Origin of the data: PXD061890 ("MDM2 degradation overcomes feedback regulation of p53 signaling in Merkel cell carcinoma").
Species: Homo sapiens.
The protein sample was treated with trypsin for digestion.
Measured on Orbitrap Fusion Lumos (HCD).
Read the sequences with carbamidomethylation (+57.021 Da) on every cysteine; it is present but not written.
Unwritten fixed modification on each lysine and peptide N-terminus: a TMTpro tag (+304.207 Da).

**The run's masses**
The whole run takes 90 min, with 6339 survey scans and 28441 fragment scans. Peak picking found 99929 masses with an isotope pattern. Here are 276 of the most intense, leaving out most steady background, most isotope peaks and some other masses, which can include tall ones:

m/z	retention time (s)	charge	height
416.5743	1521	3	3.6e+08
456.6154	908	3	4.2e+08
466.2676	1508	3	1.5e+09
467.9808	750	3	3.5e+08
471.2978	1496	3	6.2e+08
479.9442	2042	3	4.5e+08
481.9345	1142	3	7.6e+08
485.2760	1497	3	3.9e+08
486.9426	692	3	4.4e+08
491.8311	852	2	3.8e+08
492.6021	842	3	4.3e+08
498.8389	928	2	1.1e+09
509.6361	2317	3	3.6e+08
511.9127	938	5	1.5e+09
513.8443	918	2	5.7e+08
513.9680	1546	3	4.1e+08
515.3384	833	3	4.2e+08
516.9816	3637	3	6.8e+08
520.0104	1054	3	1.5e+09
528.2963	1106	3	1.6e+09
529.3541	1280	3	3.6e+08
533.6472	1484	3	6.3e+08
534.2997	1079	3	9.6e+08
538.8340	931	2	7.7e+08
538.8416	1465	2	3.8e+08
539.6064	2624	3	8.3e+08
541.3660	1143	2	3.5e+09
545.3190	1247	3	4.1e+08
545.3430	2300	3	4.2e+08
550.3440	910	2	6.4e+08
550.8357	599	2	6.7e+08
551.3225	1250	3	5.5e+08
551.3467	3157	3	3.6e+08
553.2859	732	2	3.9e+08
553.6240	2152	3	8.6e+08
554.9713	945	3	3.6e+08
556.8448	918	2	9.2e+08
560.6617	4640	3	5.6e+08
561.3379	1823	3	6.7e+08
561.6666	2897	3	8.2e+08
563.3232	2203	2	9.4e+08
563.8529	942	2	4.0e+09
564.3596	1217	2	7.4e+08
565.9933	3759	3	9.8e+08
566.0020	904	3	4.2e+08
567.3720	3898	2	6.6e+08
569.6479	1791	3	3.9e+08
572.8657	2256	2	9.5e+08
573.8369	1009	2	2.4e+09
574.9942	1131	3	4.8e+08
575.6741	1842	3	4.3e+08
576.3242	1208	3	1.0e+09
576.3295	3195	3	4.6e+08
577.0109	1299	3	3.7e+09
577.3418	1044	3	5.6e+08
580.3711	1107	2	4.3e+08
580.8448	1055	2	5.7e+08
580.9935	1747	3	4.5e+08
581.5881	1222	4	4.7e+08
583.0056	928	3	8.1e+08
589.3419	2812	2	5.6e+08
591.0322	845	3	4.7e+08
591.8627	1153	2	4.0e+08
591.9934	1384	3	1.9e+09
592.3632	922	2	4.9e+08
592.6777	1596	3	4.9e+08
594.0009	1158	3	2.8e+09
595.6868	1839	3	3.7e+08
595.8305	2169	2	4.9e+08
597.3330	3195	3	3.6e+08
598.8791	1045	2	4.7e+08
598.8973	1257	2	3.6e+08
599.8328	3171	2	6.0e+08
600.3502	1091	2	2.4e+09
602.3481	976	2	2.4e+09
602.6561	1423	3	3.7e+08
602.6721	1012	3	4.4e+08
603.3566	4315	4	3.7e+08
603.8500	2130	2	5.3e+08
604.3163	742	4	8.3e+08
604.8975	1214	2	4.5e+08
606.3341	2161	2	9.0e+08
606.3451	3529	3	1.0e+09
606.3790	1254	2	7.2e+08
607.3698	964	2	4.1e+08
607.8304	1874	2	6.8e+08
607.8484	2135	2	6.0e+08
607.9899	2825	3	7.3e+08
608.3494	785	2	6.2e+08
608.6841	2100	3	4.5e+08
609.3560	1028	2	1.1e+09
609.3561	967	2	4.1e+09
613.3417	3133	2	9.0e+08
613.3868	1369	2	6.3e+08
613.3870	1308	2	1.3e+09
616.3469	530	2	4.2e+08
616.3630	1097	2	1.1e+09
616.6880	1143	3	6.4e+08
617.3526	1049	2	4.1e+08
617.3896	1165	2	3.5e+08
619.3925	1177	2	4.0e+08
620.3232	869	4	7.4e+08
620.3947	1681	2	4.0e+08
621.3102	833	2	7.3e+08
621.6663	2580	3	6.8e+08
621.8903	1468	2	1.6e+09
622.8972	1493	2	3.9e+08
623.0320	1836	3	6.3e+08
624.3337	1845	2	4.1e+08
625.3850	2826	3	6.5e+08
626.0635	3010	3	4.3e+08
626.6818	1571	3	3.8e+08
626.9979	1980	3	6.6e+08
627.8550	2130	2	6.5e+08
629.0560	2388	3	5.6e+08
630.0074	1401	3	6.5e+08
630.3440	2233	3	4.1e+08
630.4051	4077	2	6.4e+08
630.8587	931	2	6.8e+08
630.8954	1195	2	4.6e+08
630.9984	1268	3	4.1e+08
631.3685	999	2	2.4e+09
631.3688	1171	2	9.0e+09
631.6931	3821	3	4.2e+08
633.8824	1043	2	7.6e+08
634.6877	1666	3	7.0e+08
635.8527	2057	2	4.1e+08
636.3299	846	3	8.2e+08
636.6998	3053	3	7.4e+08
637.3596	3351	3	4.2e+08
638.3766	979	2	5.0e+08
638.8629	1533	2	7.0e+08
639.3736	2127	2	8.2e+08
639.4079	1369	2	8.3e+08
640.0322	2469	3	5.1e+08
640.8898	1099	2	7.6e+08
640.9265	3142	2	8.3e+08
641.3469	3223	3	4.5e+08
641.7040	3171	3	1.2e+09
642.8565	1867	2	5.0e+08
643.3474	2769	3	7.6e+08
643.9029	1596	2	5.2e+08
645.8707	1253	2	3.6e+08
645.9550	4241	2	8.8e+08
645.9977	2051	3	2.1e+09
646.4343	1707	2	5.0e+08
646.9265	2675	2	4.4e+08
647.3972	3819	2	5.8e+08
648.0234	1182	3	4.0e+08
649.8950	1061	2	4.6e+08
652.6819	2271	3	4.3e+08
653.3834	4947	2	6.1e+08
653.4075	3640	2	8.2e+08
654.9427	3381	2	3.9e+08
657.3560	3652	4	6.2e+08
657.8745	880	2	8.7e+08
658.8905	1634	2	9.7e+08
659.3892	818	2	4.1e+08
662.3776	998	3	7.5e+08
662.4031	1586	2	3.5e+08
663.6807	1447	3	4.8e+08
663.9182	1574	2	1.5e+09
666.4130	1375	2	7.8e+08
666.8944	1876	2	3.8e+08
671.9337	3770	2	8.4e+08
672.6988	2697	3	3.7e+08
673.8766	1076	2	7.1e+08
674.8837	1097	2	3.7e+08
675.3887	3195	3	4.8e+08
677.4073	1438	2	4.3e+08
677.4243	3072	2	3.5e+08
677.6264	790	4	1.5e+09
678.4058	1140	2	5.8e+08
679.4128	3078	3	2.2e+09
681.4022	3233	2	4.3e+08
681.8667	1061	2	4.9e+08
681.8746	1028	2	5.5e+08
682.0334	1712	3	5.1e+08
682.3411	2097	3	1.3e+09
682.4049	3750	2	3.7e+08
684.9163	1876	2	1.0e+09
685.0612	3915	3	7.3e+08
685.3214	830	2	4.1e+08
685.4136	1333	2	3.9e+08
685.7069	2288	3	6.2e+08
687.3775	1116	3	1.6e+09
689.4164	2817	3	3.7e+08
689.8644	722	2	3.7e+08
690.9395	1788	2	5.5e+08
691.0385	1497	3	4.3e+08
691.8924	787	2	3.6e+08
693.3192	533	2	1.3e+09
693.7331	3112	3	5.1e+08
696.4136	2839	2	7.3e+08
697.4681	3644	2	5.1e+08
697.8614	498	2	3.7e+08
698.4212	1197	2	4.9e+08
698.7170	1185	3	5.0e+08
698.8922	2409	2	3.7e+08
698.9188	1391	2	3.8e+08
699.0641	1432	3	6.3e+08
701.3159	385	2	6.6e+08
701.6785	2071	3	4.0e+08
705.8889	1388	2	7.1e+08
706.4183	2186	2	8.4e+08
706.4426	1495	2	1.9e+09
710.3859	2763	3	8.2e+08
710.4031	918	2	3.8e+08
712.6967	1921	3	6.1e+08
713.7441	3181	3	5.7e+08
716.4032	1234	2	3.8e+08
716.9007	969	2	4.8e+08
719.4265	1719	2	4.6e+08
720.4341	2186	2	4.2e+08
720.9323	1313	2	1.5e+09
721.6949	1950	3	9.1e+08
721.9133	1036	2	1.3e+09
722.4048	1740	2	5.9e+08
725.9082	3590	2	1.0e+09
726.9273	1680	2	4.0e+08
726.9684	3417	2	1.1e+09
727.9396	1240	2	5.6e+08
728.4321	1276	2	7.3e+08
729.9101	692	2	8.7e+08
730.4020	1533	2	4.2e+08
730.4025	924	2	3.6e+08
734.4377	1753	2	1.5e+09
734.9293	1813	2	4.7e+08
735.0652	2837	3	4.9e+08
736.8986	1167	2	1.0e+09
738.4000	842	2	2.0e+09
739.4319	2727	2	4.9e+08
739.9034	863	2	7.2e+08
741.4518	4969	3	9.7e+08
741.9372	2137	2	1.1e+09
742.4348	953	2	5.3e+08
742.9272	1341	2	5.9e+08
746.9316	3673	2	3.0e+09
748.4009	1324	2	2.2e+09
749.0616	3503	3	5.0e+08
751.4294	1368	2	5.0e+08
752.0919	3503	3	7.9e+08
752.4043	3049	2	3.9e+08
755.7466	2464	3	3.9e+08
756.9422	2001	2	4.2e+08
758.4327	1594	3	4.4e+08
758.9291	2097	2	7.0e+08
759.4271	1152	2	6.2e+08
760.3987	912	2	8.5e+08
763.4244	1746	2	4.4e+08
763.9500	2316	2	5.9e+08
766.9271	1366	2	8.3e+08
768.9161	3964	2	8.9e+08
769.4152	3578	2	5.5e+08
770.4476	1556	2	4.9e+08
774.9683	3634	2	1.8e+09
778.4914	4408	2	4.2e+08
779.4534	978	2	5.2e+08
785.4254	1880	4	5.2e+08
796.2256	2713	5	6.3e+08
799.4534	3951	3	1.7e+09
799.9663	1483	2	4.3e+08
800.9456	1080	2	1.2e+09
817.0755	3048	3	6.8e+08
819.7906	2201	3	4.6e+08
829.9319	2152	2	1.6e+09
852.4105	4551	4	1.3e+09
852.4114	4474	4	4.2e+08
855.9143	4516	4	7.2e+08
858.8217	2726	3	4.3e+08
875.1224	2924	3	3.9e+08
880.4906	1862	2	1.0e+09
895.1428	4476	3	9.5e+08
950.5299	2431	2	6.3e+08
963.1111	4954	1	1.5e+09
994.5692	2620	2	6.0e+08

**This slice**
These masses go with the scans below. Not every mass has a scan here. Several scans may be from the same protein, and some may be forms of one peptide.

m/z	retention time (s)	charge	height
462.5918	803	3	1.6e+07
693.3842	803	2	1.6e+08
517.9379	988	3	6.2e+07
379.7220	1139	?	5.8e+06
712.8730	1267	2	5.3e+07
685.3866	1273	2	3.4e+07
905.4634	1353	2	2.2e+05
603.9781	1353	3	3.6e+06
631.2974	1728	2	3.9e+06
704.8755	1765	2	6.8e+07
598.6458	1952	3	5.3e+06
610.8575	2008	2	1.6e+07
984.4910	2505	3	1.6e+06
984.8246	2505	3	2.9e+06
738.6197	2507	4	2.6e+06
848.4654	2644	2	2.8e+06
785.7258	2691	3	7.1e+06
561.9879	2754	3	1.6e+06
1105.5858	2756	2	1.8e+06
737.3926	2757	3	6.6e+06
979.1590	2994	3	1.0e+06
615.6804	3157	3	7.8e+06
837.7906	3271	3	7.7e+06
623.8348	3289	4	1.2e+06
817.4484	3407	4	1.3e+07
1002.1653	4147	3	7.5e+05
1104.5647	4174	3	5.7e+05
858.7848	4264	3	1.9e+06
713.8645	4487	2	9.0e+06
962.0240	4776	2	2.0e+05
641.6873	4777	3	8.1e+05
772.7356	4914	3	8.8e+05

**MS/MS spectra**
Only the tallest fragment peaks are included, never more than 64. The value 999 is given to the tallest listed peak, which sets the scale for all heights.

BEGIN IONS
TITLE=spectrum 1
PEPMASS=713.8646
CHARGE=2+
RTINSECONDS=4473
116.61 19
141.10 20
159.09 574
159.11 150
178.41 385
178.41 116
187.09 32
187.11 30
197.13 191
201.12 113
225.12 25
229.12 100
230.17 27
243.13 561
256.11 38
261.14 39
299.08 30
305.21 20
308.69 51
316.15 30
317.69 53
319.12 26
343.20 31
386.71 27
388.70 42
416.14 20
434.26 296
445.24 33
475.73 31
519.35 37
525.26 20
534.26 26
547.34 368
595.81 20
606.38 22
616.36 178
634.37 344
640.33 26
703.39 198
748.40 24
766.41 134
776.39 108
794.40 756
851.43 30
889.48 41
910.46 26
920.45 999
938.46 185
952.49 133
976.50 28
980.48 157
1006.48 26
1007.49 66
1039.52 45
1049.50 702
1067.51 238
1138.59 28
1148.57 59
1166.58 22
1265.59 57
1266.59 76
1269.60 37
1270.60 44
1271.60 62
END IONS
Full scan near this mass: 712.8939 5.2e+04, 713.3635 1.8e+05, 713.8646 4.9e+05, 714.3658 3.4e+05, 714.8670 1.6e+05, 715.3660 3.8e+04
Possible sequences: {"EISCWSVEL": "confident"}
Explained peaks: immonium W 159.09 | SV-CO internal 159.11 | SV internal 187.11 | IS internal 201.12 | VE internal 229.12 | y2-H2O 243.13 | y2 261.14 | whole tag 305.21 | SVE internal 316.15 | b1 434.26 | a2 519.35 | b2 547.34 | a3 606.38 | b3-H2O 616.36 | b3 634.37 | a4 766.41 | b4-H2O 776.39 | b4 794.40 | a5 952.49 | b5 980.48 | a6 1039.52 | b6-H2O 1049.50 | b6 1067.51 | a7 1138.59 | b7-H2O 1148.57 | b7 1166.58

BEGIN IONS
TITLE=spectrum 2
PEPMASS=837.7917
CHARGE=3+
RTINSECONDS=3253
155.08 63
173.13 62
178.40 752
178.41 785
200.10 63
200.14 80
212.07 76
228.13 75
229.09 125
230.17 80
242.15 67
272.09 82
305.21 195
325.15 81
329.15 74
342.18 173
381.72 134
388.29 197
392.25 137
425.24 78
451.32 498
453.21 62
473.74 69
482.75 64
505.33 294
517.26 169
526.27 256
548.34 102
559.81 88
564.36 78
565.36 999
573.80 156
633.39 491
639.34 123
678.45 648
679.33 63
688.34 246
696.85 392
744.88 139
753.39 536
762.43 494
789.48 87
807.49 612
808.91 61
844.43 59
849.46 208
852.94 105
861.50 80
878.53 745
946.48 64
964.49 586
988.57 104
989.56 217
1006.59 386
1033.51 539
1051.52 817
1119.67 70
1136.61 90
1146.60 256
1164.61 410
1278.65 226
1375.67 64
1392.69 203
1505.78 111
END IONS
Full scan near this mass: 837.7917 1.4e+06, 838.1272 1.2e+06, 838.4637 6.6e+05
Possible sequences: {"SLQESDSINNLQAELNK": "confident"}
Explained peaks: QA internal 200.10 | IN-CO internal 200.14 | IN internal 228.13 | NN internal 229.09 | LQ internal 242.15 | whole tag 305.21 | QAE internal 329.15 | INN internal 342.18 | b1 392.25 | y1 451.32 | b2 505.33 | y2-NH3 548.34 | y2 565.36 | b3 633.39 | y3 678.45 | b4 762.43 | y4-H2O 789.48 | y4 807.49 | b5 849.46 | y5-NH3 861.50 | y5 878.53 | b6-H2O 946.48 | b6 964.49 | y6-H2O 988.57 | y6-NH3 989.56 | y6 1006.59 | b7-H2O 1033.51 | b7 1051.52 | y7 1119.67 | a8 1136.61 | b8-H2O 1146.60 | b8 1164.61 | b9 1278.65 | b10-NH3 1375.67 | b10 1392.69 | b11 1505.78

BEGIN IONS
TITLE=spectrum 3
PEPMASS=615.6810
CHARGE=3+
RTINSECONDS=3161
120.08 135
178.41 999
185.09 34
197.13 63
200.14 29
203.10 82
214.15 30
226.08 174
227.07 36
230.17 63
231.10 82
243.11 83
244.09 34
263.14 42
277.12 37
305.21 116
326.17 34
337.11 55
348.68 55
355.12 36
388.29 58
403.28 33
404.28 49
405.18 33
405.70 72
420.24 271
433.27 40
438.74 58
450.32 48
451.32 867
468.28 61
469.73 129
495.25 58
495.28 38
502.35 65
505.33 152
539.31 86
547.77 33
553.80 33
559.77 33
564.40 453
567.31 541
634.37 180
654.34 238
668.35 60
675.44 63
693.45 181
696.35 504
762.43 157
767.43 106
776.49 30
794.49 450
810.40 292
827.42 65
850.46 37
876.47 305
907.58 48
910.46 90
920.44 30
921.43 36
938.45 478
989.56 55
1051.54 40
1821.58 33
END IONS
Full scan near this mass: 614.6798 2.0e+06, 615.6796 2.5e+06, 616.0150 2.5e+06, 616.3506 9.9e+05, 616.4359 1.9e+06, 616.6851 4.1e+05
Possible sequences: {"DFENQITELK": "confident"}
Explained peaks: immonium F 120.08 | TE-CO internal 203.10 | EN-H2O internal 226.08 | TE internal 231.10 | NQ internal 243.11 | EN internal 244.09 | FE internal 277.12 | whole tag 305.21 | b1 420.24 | y1 451.32 | a2 539.31 | y2 564.40 | b2 567.31 | a3 668.35 | y3-H2O 675.44 | y3 693.45 | b3 696.35 | y4-H2O 776.49 | y4 794.49 | b4 810.40 | y5 907.58 | a5 910.46 | b5-H2O 920.44 | b5-NH3 921.43 | b5 938.45 | b6 1051.54

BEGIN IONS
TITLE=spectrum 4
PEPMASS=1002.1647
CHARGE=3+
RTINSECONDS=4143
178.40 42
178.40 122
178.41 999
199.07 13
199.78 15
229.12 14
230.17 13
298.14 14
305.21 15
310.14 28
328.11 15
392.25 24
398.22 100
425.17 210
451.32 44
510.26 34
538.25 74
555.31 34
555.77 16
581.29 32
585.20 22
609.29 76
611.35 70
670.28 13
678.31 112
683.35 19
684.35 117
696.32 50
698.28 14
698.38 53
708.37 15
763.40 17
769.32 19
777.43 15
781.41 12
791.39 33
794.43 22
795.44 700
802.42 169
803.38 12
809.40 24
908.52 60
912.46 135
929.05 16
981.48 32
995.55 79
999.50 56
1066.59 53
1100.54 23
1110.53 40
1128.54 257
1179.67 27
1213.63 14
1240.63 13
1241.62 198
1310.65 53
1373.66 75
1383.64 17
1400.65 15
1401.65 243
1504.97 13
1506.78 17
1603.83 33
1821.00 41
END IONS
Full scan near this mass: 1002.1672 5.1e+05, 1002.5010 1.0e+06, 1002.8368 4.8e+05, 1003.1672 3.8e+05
Possible sequences: {"SYEIDSEICPPDDLASLPSCK": "confident"}
Explained peaks: ID internal 229.12 | whole tag 305.21 | PPD internal 310.14 | PDD internal 328.11 | b1 392.25 | y4++ 398.22 | PPDD internal 425.17 | y1 451.32 | PPDDL internal 538.25 | b2 555.31 | PPDDLA internal 609.29 | y2 611.35 | b3 684.35 | y3 698.38 | y4-H2O 777.43 | y4 795.44 | y12++ 802.42 | y5 908.52 | b5 912.46 | b6-H2O 981.48 | y6 995.55 | b6 999.50 | y7 1066.59 | a7 1100.54 | b7-H2O 1110.53 | b7 1128.54 | y8 1179.67 | a8 1213.63 | b8 1241.62 | a9 1373.66 | b9-H2O 1383.64 | b9 1401.65 | y11 1506.78 | y12 1603.83

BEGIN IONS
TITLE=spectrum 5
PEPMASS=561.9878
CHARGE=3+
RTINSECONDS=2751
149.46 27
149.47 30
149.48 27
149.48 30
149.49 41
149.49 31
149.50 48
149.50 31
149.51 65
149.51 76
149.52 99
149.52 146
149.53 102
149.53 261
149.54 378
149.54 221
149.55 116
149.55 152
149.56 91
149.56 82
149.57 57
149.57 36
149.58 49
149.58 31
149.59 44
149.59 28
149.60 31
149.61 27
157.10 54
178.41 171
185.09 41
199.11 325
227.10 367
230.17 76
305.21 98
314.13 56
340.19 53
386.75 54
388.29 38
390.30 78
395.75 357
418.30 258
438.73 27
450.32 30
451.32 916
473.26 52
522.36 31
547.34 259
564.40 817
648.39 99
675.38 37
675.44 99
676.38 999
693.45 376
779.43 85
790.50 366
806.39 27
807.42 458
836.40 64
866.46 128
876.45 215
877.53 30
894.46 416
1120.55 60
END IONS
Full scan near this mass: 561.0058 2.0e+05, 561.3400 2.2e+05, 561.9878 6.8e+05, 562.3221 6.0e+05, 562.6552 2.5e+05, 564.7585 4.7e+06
Possible sequences: {"IEEMSPELK": "confident"}
Explained peaks: SP-CO internal 157.10 | SP internal 185.09 | PE-CO internal 199.11 | PE internal 227.10 | whole tag 305.21 | SPE internal 314.13 | PEL internal 340.19 | y4-H2O++ 386.75 | a1 390.30 | y4++ 395.75 | b1 418.30 | y1 451.32 | b2 547.34 | y2 564.40 | a3 648.39 | y3-H2O 675.44 | b3 676.38 | y3 693.45 | a4 779.43 | y4 790.50 | b4 807.42 | a5 866.46 | b5-H2O 876.45 | y5 877.53 | b5 894.46 | b7 1120.55

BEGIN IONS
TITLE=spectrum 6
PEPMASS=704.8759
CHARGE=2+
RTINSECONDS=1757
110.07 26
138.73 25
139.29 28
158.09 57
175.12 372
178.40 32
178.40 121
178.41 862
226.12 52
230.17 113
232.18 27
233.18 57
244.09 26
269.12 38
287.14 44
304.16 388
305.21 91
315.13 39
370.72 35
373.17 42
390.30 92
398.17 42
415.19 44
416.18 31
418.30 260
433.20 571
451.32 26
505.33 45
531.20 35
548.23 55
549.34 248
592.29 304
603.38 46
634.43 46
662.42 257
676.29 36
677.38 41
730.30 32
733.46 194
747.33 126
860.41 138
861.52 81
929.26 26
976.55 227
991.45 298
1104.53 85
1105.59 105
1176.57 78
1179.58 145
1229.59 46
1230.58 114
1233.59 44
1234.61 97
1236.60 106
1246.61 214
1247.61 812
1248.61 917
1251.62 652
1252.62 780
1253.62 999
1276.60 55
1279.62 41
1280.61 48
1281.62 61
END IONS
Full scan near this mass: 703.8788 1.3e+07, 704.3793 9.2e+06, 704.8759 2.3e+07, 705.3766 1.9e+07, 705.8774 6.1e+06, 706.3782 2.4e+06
Possible sequences: {"LMLAQDEER": "confident"}
Explained peaks: y1-NH3 158.09 | y1 175.12 | y2-NH3 287.14 | y2 304.16 | whole tag 305.21 | AQD internal 315.13 | a1 390.30 | y3-H2O 415.19 | y3-NH3 416.18 | b1 418.30 | y3 433.20 | y4-NH3 531.20 | y4 548.23 | b2 549.34 | a3 634.43 | b3 662.42 | y5 676.29 | y6-NH3 730.30 | b4 733.46 | y6 747.33 | y7 860.41 | b5 861.52 | b6 976.55 | y8 991.45 | b7 1105.59

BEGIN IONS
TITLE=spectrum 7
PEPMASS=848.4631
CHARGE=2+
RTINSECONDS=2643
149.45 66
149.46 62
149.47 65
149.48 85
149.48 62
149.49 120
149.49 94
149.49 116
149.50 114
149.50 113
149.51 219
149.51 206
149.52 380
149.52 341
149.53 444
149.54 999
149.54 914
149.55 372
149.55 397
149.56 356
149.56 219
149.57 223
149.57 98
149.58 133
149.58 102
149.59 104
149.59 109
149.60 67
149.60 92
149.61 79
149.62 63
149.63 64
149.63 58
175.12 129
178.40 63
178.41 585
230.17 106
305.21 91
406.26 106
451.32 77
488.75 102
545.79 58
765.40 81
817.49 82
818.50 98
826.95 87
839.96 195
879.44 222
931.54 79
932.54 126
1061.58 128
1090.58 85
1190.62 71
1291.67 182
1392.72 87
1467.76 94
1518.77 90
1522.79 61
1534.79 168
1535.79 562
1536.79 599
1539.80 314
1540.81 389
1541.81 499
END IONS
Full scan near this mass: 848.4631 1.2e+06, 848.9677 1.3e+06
Possible sequences: {"TTEENPIFVVSR": "probable"}
Explained peaks: y1 175.12 | whole tag 305.21 | b1 406.26 | b4 765.40 | y7 817.49 | b5 879.44 | y8 931.54

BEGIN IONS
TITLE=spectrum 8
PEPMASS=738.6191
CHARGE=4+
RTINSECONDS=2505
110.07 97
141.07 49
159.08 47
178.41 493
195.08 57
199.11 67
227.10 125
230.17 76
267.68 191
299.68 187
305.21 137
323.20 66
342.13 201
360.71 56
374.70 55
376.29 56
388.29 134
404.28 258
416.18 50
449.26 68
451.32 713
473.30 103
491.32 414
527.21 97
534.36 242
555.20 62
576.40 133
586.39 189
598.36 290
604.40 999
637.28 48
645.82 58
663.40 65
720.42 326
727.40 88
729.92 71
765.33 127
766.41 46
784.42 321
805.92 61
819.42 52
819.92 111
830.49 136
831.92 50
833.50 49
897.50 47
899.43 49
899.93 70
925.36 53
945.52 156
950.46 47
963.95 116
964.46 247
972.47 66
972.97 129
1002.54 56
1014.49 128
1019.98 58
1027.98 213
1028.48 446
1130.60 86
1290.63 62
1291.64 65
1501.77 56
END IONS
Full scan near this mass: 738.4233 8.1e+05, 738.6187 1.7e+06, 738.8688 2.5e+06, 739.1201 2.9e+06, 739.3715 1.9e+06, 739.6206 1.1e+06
Possible sequences: {"VSLPEDGQCPLHCEQIGEM(ox)K": "confident"}
Explained peaks: immonium H 110.07 | PE-CO internal 199.11 | PE internal 227.10 | y2-CH4SO++ 267.68 | y2++ 299.68 | whole tag 305.21 | PED internal 342.13 | a1 376.29 | b1 404.28 | y5++ 449.26 | y1 451.32 | b2-H2O 473.30 | b2 491.32 | PEDGQ internal 527.21 | y2-CH4SO 534.36 | HCEQ internal 555.20 | a3 576.40 | b3-H2O 586.39 | y2 598.36 | b3 604.40 | PLHCE internal 637.28 | y3-CH4SO 663.40 | y4-CH4SO 720.42 | y3 727.40 | PLHCEQ internal 765.33 | y4-H2O 766.41 | y4 784.42 | b12++ 819.42 | b5 830.49 | y5-CH4SO 833.50 | y5 897.50 | b13++ 899.43 | b13++ isotope 899.93 | b6 945.52 | b14++ 963.95 | b14++ isotope 964.46 | b7 1002.54 | b15++ 1027.98 | b15++ isotope 1028.48 | b8 1130.60 | b9 1290.63 | b9 isotope 1291.64

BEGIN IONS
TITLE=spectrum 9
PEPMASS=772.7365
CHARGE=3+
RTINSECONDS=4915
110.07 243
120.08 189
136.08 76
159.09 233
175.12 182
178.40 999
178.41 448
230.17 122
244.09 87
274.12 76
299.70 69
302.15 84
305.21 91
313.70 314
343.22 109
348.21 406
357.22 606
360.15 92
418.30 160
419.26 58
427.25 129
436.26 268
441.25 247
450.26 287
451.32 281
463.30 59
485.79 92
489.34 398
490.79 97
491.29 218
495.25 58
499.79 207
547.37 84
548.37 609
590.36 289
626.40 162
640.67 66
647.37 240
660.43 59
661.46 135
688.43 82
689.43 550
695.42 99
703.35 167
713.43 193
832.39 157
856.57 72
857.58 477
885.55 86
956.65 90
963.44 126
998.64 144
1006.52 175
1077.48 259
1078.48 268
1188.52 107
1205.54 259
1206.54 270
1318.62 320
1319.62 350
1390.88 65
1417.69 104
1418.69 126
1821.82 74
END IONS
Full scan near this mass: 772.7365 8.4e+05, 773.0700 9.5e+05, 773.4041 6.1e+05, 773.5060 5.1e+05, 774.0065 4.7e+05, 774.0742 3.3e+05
Possible sequences: {"LAHSWVLQNMENWVER": "confident"}
Explained peaks: immonium H 110.07 | immonium W 159.09 | y1 175.12 | EN internal 244.09 | SW internal 274.12 | whole tag 305.21 | b3++ 313.70 | b4-H2O++ 348.21 | b4++ 357.22 | b1 418.30 | b5-H2O++ 441.25 | b5++ 450.26 | b2 489.34 | b6-H2O++ 490.79 | b6++ 499.79 | b3 626.40 | b4-H2O 695.42 | y5 703.35 | b4 713.43 | y6 832.39 | y7 963.44 | y8 1077.48 | y8 isotope 1078.48 | y9-NH3 1188.52 | y9 1205.54 | y9 isotope 1206.54 | y10 1318.62 | y10 isotope 1319.62 | y11 1417.69 | y11 isotope 1418.69
Further peaks fit a co-eluting peptide: WVVPVLPK [z=2] - y1 451.32 | y2 548.37 | b2 590.36 | y3 661.46 | b3 689.43 | y5 857.58 | b5 885.55 | y6 956.65 | b6 998.64

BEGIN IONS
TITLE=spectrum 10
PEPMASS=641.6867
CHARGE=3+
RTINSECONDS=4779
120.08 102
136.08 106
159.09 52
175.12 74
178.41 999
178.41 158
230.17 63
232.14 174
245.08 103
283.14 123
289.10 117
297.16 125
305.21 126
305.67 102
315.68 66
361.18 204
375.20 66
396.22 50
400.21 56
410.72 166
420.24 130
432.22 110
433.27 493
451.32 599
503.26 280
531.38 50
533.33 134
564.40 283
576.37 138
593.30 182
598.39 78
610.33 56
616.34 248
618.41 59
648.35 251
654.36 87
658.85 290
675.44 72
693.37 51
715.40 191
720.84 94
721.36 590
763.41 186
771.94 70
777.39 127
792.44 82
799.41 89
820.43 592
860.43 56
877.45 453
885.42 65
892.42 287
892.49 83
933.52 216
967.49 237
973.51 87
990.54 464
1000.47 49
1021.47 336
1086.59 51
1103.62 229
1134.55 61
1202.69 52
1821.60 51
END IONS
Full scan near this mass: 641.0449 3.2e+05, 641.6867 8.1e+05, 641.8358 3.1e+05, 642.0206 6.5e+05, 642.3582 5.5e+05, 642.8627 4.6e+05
Possible sequences: {"QCQVILNFLAAEGR": "confident"}
Explained peaks: immonium F 120.08 | y1 175.12 | y2 232.14 | CQ internal 289.10 | whole tag 305.21 | y3 361.18 | LNF internal 375.20 | y4 432.22 | b1 433.27 | y5 503.26 | b2 593.30 | y6 616.34 | a3 693.37 | b3 721.36 | y7 763.41 | a4 792.44 | b4 820.43 | y8-NH3 860.43 | y8 877.45 | b5 933.52 | y9-NH3 973.51 | y9 990.54 | y10-NH3 1086.59 | y10 1103.62 | y11 1202.69

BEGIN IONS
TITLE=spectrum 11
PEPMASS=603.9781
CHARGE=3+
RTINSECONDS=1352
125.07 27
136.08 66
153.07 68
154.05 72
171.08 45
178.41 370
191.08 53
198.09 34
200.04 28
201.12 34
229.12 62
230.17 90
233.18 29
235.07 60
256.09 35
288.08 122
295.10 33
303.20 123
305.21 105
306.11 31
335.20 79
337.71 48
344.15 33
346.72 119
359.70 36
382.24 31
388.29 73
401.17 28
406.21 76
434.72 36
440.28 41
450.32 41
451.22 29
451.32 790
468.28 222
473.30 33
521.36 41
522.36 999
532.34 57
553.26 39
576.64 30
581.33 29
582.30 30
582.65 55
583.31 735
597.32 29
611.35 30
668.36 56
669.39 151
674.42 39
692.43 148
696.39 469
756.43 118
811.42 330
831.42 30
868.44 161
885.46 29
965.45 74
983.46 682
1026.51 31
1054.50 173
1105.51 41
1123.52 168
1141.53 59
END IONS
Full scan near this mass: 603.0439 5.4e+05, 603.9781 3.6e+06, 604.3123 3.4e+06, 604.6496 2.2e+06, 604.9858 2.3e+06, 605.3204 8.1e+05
Possible sequences: {"YDLDGDASM(ox)AK": "confident"}
Explained peaks: immonium Y 136.08 | DL-CO internal 201.12 | DL internal 229.12 | SM(ox) internal 235.07 | DGD internal 288.08 | y3-CH4SO++ 303.20 | whole tag 305.21 | ASM(ox) internal 306.11 | y3++ 335.20 | DLD internal 344.15 | DLDG internal 401.17 | a1 440.28 | y1 451.32 | b1 468.28 | y2 522.36 | p-CH4SO+++ 582.65 | b2 583.31 | y3 669.39 | y4-CH4SO 692.43 | b3 696.39 | y4 756.43 | b4 811.42 | b5 868.44 | b6-H2O 965.45 | b6 983.46 | a7 1026.51 | b7 1054.50 | b8-H2O 1123.52 | b8 1141.53

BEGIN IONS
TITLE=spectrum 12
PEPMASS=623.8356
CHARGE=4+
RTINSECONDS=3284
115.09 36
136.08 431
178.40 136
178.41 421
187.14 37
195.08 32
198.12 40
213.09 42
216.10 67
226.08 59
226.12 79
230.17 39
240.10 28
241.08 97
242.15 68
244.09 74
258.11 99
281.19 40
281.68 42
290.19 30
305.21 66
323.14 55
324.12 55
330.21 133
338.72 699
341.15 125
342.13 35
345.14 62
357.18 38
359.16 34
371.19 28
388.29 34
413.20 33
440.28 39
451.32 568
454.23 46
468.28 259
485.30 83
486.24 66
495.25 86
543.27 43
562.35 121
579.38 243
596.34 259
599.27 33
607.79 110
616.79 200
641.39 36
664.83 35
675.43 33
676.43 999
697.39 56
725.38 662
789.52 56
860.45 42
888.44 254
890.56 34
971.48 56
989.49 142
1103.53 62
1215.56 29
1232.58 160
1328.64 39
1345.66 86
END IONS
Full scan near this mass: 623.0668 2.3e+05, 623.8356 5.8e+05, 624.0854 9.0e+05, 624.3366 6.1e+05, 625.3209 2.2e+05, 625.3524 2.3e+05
Possible sequences: {"YQEYTNELQETLPQK": "confident"}
Explained peaks: immonium Y 136.08 | PQ-CO internal 198.12 | TN internal 216.10 | NE-H2O internal 226.08 | PQ internal 226.12 | QE-H2O internal 240.10 | LQ internal 242.15 | NE internal 244.09 | QE internal 258.11 | y2-NH3++ 281.68 | y2++ 290.19 | whole tag 305.21 | y3-NH3++ 330.21 | y3++ 338.72 | QET-H2O internal 341.15 | TNE internal 345.14 | NEL internal 357.18 | QET internal 359.16 | ELQ internal 371.19 | a1 440.28 | y1 451.32 | b1 468.28 | y2-NH3 562.35 | y2 579.38 | b2 596.34 | y3 676.43 | a3 697.39 | b3 725.38 | y4 789.52 | a4 860.45 | b4 888.44 | y5 890.56 | b5-H2O 971.48 | b5 989.49 | b6 1103.53 | b7-NH3 1215.56 | b7 1232.58 | b8-NH3 1328.64 | b8 1345.66

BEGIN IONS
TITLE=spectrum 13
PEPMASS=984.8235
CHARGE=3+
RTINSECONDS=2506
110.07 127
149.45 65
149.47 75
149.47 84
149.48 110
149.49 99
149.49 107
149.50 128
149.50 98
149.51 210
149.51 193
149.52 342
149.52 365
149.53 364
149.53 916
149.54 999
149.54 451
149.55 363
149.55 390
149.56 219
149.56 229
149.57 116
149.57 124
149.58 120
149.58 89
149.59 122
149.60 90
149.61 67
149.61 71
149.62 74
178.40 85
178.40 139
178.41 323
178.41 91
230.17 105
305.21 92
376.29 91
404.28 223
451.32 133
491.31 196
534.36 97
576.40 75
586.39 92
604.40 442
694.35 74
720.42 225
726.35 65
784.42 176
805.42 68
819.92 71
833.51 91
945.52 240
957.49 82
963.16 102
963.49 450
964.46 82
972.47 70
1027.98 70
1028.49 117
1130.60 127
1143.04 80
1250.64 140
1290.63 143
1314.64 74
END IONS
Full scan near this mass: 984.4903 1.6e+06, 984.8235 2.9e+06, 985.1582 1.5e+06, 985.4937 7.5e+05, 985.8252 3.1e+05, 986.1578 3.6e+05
Possible sequences: {"VSLPEDGQCPLHCEQIGEM(ox)K via the M+1 peak": "confident"}
Explained peaks: immonium H 110.07 | whole tag 305.21 | a1 376.29 | b1 404.28 | y1 451.32 | b2 491.31 | y2-CH4SO 534.36 | a3 576.40 | b3-H2O 586.39 | b3 604.40 | y9-CH4SO++ 694.35 | y4-CH4SO 720.42 | y9++ 726.35 | y4 784.42 | y5-CH4SO 833.51 | b6 945.52 | p-CH4SO+++ 963.16 | p-CH4SO+++ isotope 963.49 | b15++ 1027.98 | b15++ isotope 1028.49 | b8 1130.60 | y8-CH4SO 1250.64 | b9 1290.63 | y8 1314.64

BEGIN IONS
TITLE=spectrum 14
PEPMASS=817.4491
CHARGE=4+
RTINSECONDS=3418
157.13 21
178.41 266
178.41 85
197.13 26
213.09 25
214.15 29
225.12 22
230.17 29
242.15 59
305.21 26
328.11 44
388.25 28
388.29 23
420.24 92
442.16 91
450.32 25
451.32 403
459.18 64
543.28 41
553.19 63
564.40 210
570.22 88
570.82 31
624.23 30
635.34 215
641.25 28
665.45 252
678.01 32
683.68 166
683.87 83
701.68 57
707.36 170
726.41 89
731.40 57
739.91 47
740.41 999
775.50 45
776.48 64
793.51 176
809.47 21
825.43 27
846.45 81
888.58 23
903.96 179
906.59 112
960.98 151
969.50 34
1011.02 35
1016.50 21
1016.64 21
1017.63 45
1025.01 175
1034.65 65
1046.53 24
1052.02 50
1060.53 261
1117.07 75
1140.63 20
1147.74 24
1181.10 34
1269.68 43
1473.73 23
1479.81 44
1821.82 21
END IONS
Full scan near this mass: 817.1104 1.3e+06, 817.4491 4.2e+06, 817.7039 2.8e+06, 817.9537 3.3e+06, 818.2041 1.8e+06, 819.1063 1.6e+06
Possible sequences: {"DVRPAPAEEPLPDDNQAIQLQTLK": "confident"}
Explained peaks: PD internal 213.09 | IQ-CO internal 214.15 | IQ internal 242.15 | whole tag 305.21 | PDD internal 328.11 | y4-H2O++ 388.25 | b1 420.24 | PDDN internal 442.16 | y1 451.32 | y2 564.40 | PDDNQ internal 570.22 | b8++ 570.82 | b9++ 635.34 | PDDNQA internal 641.25 | y3 665.45 | b10++ 683.87 | b11-H2O++ 731.40 | b11++ 740.41 | y4-H2O 775.50 | y4-NH3 776.48 | y4 793.51 | b13++ 846.45 | y5-H2O 888.58 | b14++ 903.96 | y5 906.59 | b15++ 960.98 | b16-NH3++ 1016.50 | y6-H2O 1016.64 | y6-NH3 1017.63 | b16++ 1025.01 | y6 1034.65 | b17-NH3++ 1052.02 | b17++ 1060.53 | b18++ 1117.07 | b8 1140.63 | y7 1147.74 | b19++ 1181.10 | b9 1269.68 | b11 1479.81

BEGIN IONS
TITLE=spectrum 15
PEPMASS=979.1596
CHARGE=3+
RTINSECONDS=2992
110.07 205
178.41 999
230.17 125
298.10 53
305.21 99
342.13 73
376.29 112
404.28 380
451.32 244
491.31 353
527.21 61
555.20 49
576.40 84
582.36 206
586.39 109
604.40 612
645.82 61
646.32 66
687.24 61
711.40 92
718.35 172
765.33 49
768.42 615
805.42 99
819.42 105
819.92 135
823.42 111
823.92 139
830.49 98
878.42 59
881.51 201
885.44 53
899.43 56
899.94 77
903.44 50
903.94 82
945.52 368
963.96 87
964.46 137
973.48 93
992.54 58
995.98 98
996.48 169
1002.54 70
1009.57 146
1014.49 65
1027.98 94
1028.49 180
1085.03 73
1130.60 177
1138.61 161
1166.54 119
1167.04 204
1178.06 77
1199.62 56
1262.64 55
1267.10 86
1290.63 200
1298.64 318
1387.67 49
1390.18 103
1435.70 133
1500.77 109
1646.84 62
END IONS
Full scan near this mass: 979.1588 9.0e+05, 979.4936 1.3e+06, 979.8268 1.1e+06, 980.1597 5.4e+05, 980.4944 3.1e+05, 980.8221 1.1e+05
Relative to scan 8, the neutral mass is about 15.99 Da lighter. The peaks in common include that scan's b7, b8, b9, b12++, b13++, b14++, b15++ and y1. Shifted by that mass: that scan's y2 to 582.36, y3 to 711.40, y4 to 768.42, y5 to 881.51.
Possible sequences: {"VSLPEDGQCPLHCEQIGEMK": "confident"}
Explained peaks: immonium H 110.07 | HC internal 298.10 | whole tag 305.21 | PED internal 342.13 | a1 376.29 | b1 404.28 | y1 451.32 | b2 491.31 | PEDGQ internal 527.21 | HCEQ internal 555.20 | a3 576.40 | y2 582.36 | b3-H2O 586.39 | b3 604.40 | PEDGQC internal 687.24 | y3 711.40 | y9++ 718.35 | PLHCEQ internal 765.33 | y4 768.42 | b12++ 819.42 | b12++ isotope 819.92 | y11++ 823.42 | y11++ isotope 823.92 | b5 830.49 | y5 881.51 | b13++ 899.43 | b13++ isotope 899.94 | y12++ 903.44 | y12++ isotope 903.94 | b6 945.52 | b14++ 963.96 | b14++ isotope 964.46 | p-NH3+++ 973.48 | y6-NH3 992.54 | y14++ 995.98 | y14++ isotope 996.48 | b7 1002.54 | y6 1009.57 | b15++ 1027.98 | b15++ isotope 1028.49 | b8 1130.60 | y7 1138.61 | y17++ 1166.54 | y17++ isotope 1167.04 | a9 1262.64 | b9 1290.63 | y8 1298.64 | b10 1387.67 | y9 1435.70 | b11 1500.77

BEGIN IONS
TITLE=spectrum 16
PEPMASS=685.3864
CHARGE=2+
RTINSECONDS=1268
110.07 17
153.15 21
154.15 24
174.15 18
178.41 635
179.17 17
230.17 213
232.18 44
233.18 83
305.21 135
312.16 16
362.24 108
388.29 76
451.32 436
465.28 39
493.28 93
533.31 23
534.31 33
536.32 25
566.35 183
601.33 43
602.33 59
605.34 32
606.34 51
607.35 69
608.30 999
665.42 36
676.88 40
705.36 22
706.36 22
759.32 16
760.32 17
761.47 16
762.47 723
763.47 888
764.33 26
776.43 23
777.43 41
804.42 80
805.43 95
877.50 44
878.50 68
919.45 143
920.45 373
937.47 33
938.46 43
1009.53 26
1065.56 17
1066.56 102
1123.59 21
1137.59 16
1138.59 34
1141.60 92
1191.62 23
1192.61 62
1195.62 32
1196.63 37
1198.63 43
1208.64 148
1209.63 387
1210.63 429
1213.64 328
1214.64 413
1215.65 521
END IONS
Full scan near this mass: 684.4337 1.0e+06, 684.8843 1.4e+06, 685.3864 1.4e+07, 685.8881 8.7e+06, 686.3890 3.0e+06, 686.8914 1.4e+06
Possible sequences: {"GMDPVDK": "confident"}
Explained peaks: whole tag 305.21 | DPV internal 312.16 | b1 362.24 | y1 451.32 | a2 465.28 | b2 493.28 | y2 566.35 | b3 608.30 | y3 665.42 | b4 705.36 | y4 762.47 | a5 776.43 | b5 804.42 | y5 877.50 | b6 919.45

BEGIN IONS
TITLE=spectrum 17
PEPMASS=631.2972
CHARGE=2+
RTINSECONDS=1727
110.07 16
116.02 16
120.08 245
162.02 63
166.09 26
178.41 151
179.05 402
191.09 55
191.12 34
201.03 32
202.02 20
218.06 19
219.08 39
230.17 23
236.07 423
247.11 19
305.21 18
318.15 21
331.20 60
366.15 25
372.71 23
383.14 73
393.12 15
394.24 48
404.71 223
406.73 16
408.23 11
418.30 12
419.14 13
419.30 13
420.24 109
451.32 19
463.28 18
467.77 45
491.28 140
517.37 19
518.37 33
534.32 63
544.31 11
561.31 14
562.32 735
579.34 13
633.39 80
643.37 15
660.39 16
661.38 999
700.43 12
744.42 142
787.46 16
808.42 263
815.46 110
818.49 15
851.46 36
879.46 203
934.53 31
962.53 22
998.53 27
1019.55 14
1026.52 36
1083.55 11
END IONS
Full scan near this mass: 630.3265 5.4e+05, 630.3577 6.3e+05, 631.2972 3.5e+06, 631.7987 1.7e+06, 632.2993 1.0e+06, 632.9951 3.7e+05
Possible sequences: {"DAAVM(ox)AFGC": "confident"}
Explained peaks: immonium F 120.08 | y1 179.05 | M(ox)A-CO internal 191.09 | y2-H2O 218.06 | M(ox)A internal 219.08 | y2 236.07 | VM(ox) internal 247.11 | whole tag 305.21 | AVM(ox) internal 318.15 | M(ox)AF internal 366.15 | y3 383.14 | b1 420.24 | a2 463.28 | b2 491.28 | a3 534.32 | b3-H2O 544.31 | b3 562.32 | a4 633.39 | b4-H2O 643.37 | b4 661.38 | b5-CH4SO 744.42 | b5 808.42 | b6-CH4SO 815.46 | a6 851.46 | b6 879.46 | b7-CH4SO 962.53 | a7 998.53 | b8-CH4SO 1019.55 | b7 1026.52 | b8 1083.55

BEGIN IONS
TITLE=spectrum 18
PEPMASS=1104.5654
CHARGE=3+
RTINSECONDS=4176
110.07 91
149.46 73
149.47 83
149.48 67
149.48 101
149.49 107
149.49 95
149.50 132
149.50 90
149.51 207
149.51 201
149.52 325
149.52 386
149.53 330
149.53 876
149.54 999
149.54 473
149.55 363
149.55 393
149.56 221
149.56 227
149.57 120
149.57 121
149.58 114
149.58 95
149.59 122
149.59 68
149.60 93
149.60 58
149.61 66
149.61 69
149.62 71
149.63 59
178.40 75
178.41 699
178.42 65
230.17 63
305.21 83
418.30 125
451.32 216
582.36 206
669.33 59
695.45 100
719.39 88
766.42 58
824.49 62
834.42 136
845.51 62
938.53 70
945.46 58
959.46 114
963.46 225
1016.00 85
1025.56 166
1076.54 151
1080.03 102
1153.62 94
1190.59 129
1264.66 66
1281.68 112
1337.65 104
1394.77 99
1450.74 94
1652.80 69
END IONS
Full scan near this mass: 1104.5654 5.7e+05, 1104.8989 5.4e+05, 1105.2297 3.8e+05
Possible sequences: {"IGEDDEINFLSDQHLQQSNEIMK": "confident"}
Explained peaks: immonium H 110.07 | whole tag 305.21 | b1 418.30 | y1 451.32 | y2 582.36 | y3 695.45 | b4 719.39 | y10++ 766.42 | y4 824.49 | b5 834.42 | y5 938.53 | b14++ 959.46 | b6 963.46 | b15++ 1016.00 | y6 1025.56 | b7 1076.54 | b16++ 1080.03 | y7 1153.62 | b8 1190.59 | y8-NH3 1264.66 | y8 1281.68 | b9 1337.65 | y9 1394.77 | b10 1450.74 | b12 1652.80

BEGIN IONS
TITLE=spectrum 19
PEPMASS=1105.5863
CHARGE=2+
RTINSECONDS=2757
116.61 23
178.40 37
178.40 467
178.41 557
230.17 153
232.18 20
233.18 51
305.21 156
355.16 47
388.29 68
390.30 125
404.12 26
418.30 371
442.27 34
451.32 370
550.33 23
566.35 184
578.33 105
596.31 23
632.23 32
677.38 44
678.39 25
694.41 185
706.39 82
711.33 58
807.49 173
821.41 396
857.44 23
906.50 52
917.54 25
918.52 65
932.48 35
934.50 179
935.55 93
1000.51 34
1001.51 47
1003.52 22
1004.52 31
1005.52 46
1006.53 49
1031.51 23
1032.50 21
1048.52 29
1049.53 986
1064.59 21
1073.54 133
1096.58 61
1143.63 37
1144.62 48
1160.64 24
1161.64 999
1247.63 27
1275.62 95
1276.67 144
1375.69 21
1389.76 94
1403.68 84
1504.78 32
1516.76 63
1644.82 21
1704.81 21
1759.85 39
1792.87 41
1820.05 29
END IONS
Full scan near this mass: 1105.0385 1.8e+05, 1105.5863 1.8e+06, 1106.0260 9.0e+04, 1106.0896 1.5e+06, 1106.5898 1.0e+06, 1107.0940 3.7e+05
Possible sequences: {"ICQDIDPEQLQDK": "confident"}
Explained peaks: whole tag 305.21 | PEQ internal 355.16 | a1 390.30 | CQD internal 404.12 | b1 418.30 | y1 451.32 | a2 550.33 | y2 566.35 | b2 578.33 | PEQLQ internal 596.31 | y3-NH3 677.38 | a3 678.39 | y3 694.41 | b3 706.39 | PEQLQD internal 711.33 | y4 807.49 | b4 821.41 | a5 906.50 | y5-H2O 917.54 | y5-NH3 918.52 | b5 934.50 | y5 935.55 | b6-H2O 1031.51 | b6-NH3 1032.50 | b6 1049.53 | y6 1064.59 | p-H2O++ 1096.58 | y7-H2O 1143.63 | y7-NH3 1144.62 | y7 1161.64 | a8 1247.63 | b8 1275.62 | y8 1276.67 | a9 1375.69 | y9 1389.76 | b9 1403.68 | y10 1504.78 | b10 1516.76 | b11 1644.82 | b12 1759.85 | y12 1792.87

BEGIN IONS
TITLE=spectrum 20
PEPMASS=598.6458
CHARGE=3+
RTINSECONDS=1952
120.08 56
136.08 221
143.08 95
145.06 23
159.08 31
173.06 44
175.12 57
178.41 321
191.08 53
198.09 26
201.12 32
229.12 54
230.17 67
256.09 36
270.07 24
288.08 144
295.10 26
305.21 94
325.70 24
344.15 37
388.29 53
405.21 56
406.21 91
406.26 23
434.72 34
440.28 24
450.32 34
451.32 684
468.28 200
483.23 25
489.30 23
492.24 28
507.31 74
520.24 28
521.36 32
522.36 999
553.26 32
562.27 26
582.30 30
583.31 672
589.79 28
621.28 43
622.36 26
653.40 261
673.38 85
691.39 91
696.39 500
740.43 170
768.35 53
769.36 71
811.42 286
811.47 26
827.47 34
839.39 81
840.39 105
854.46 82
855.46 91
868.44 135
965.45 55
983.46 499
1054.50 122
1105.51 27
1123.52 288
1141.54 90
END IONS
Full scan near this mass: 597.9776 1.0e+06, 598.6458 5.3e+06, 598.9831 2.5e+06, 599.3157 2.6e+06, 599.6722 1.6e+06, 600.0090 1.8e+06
Compared with scan 11, the neutral mass is about 16.00 Da lighter. Shared peaks include scan 11's b3, b4, b5, b6, b7, b8, y1 and y2. Shifted by that mass: scan 11's y3 to 653.40, y4 to 740.43.
Possible sequences: {"YDLDGDASMAK": "confident"}
Explained peaks: immonium Y 136.08 | DG-CO internal 145.06 | AS internal 159.08 | DG internal 173.06 | DL-CO internal 201.12 | DL internal 229.12 | DGD internal 288.08 | whole tag 305.21 | DLD internal 344.15 | a1 440.28 | y1 451.32 | b1 468.28 | y2 522.36 | b2 583.31 | y3 653.40 | b3 696.39 | y4 740.43 | b4 811.42 | y5 811.47 | b5 868.44 | b6-H2O 965.45 | b6 983.46 | b7 1054.50 | b8-H2O 1123.52 | b8 1141.54

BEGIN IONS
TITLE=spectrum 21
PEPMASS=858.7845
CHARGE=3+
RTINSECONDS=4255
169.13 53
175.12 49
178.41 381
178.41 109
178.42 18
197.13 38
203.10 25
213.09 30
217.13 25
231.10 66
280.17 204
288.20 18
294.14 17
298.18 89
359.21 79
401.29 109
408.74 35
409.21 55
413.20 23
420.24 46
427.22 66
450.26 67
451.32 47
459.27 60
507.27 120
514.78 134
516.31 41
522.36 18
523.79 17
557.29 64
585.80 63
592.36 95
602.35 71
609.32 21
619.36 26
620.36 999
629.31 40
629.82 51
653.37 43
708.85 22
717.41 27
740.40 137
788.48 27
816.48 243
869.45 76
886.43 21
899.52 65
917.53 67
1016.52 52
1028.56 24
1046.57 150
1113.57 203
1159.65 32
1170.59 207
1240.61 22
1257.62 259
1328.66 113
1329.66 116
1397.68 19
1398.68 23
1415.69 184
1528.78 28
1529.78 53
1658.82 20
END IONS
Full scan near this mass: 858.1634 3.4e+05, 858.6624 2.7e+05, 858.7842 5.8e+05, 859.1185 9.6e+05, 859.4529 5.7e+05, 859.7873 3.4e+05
Possible sequences: {"DSIPVTELSASGPFESHDLLR": "confident"}
Explained peaks: PV-CO internal 169.13 | y1 175.12 | PV internal 197.13 | TE-CO internal 203.10 | TE-H2O internal 213.09 | TE internal 231.10 | SIP-H2O internal 280.17 | y2 288.20 | SIP internal 298.18 | y3 401.29 | b1 420.24 | PVTE internal 427.22 | b2 507.27 | y4 516.31 | y9++ 557.29 | y10++ 585.80 | a3 592.36 | b3-H2O 602.35 | b3 620.36 | y11++ 629.31 | y11++ isotope 629.82 | y5 653.37 | b4 717.41 | y6 740.40 | a5 788.48 | b5 816.48 | y7 869.45 | b6-H2O 899.52 | b6 917.53 | y8 1016.52 | b7-H2O 1028.56 | b7 1046.57 | y9 1113.57 | b8 1159.65 | y10 1170.59 | y11-NH3 1240.61 | y11 1257.62 | y12 1328.66 | y12 isotope 1329.66 | y13-H2O 1397.68 | y13-H2O isotope 1398.68 | y13 1415.69 | y14 1528.78

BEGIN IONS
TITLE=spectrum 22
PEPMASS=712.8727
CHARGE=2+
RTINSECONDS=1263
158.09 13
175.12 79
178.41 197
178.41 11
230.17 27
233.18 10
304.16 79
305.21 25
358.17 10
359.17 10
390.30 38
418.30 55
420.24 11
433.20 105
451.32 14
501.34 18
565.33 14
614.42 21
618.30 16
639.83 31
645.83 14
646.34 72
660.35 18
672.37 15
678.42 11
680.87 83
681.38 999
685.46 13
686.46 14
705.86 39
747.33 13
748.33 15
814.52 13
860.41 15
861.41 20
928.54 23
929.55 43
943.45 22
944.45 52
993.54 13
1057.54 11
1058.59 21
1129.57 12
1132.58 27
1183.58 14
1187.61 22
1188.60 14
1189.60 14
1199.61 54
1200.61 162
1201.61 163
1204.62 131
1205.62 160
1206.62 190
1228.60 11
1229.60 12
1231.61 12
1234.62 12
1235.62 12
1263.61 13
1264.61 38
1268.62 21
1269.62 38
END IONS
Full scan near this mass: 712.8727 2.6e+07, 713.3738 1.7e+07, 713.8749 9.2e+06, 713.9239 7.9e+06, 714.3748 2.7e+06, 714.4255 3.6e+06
Relative to scan 6, this peptide measures about 15.99 Da heavier. Recurring here: that scan's b1, y1, y2, y3, y6 and y7. Moved by the same mass: scan 6's b2 to 565.33, b3 to 678.42.
Possible sequences: {"LM(ox)LAQDEER": "probable"}
Explained peaks: y1-NH3 158.09 | y1 175.12 | y2 304.16 | whole tag 305.21 | a1 390.30 | b1 418.30 | y3 433.20 | b2-CH4SO 501.34 | b2 565.33 | b3-CH4SO 614.42 | b3 678.42 | p-CH4SO++ 680.87 | b4-CH4SO 685.46 | y6 747.33 | y7 860.41 | b6-CH4SO 928.54 | y8-CH4SO 943.45

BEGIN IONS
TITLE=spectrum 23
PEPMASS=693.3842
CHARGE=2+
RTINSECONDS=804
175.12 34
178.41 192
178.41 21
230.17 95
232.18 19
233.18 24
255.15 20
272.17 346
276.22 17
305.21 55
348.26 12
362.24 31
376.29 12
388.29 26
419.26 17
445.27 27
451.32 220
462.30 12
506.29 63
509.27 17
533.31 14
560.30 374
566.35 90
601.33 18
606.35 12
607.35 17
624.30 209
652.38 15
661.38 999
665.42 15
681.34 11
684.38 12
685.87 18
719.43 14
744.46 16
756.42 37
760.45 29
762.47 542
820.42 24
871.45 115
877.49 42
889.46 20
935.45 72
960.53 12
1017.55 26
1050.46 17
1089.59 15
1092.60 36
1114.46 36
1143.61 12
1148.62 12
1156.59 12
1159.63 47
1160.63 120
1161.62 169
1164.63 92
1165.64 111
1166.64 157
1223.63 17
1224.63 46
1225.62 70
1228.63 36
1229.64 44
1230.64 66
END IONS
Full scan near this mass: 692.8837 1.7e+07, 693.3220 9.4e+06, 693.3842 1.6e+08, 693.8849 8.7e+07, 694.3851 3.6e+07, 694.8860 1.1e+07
Relative to scan 16, the neutral mass is about 16.00 Da heavier. Recurring here: scan 16's b1, y1, y2, y3, y4 and y5. Moved by the same mass: that scan's b2 to 509.27, b3 to 624.30, b5 to 820.42, b6 to 935.45.
Possible sequences: {"GM(ox)DPVDK": "confident"}
Explained peaks: whole tag 305.21 | b1 362.24 | b2-CH4SO 445.27 | y1 451.32 | b2 509.27 | b3-CH4SO 560.30 | y2 566.35 | b3 624.30 | p-CH4SO++ 661.38 | y3 665.42 | p-H2O++ 684.38 | y4-H2O 744.46 | b5-CH4SO 756.42 | y4 762.47 | b5 820.42 | b6-CH4SO 871.45 | y5 877.49 | b6 935.45 | y6-CH4SO 960.53

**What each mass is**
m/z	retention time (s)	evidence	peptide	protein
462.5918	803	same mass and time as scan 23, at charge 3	GM(ox)DPVDK	XPOT
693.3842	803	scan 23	GM(ox)DPVDK	XPOT
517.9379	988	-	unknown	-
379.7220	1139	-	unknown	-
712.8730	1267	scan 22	LM(ox)LAQDEER	XPOT
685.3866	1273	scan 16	GMDPVDK	XPOT
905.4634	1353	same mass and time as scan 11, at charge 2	YDLDGDASM(ox)AK	TBK1
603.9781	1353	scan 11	YDLDGDASM(ox)AK	TBK1
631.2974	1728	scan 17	DAAVM(ox)AFGC	KPNB1
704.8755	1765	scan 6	LMLAQDEER	XPOT
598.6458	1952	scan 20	YDLDGDASMAK	TBK1
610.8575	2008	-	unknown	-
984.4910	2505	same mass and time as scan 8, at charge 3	VSLPEDGQCPLHCEQIGEM(ox)K	CDK5RAP2
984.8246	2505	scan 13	VSLPEDGQCPLHCEQIGEM(ox)K via the M+1 peak	CDK5RAP2
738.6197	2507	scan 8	VSLPEDGQCPLHCEQIGEM(ox)K	CDK5RAP2
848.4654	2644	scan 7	TTEENPIFVVSR	TBK1
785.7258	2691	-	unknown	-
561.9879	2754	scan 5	IEEMSPELK	USP34
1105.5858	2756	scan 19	ICQDIDPEQLQDK	KPNB1
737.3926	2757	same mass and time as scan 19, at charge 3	ICQDIDPEQLQDK	KPNB1
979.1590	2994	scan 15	VSLPEDGQCPLHCEQIGEMK	CDK5RAP2
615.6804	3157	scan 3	DFENQITELK	CDK5RAP2
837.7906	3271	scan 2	SLQESDSINNLQAELNK	CDK5RAP2
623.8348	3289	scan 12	YQEYTNELQETLPQK	TBK1
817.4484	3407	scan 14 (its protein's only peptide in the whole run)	DVRPAPAEEPLPDDNQAIQLQTLK	RREB1 (rests on one peptide)
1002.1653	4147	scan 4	SYEIDSEICPPDDLASLPSCK	CDK5RAP2
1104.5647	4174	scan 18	IGEDDEINFLSDQHLQQSNEIMK	CDK5RAP2
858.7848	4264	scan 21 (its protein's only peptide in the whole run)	DSIPVTELSASGPFESHDLLR	POMP (rests on one peptide)
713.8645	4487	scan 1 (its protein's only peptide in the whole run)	EISCWSVEL	ITIH4 (rests on one peptide)
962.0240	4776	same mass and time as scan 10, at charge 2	QCQVILNFLAAEGR	USP34
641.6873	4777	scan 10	QCQVILNFLAAEGR	USP34
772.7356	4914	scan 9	LAHSWVLQNMENWVER	USP34

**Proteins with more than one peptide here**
- Scans 2, 3, 4, 8, 13, 15 and 18: 5 peptides of CDK5 regulatory subunit-associated protein 2 (CDK5RAP2, Q96SN8). These scans cover residues 62-71, 570-586, 715-737, 1046-1066 and 1803-1822 of its 1893 residues.
- Scans 5, 9 and 10: 3 peptides of Ubiquitin carboxyl-terminal hydrolase 34 (USP34, Q70CQ2). These scans cover residues 390-403, 1990-1998 and 2655-2670 of its 3546 residues.
- Scans 6, 16, 22 and 23: 2 peptides of Exportin-T (XPOT, O43592). These scans cover residues 254-260 and 635-643 of its 962 residues.
- Scans 7, 11, 12 and 20: 3 peptides of Serine/threonine-protein kinase TBK1 (TBK1, Q9UHD2). These scans cover residues 373-384, 406-416 and 647-661 of its 729 residues.
- Scans 17 and 19: 2 peptides of Importin subunit beta-1 (KPNB1, Q14974). These scans cover residues 157-169 and 384-392 of its 876 residues.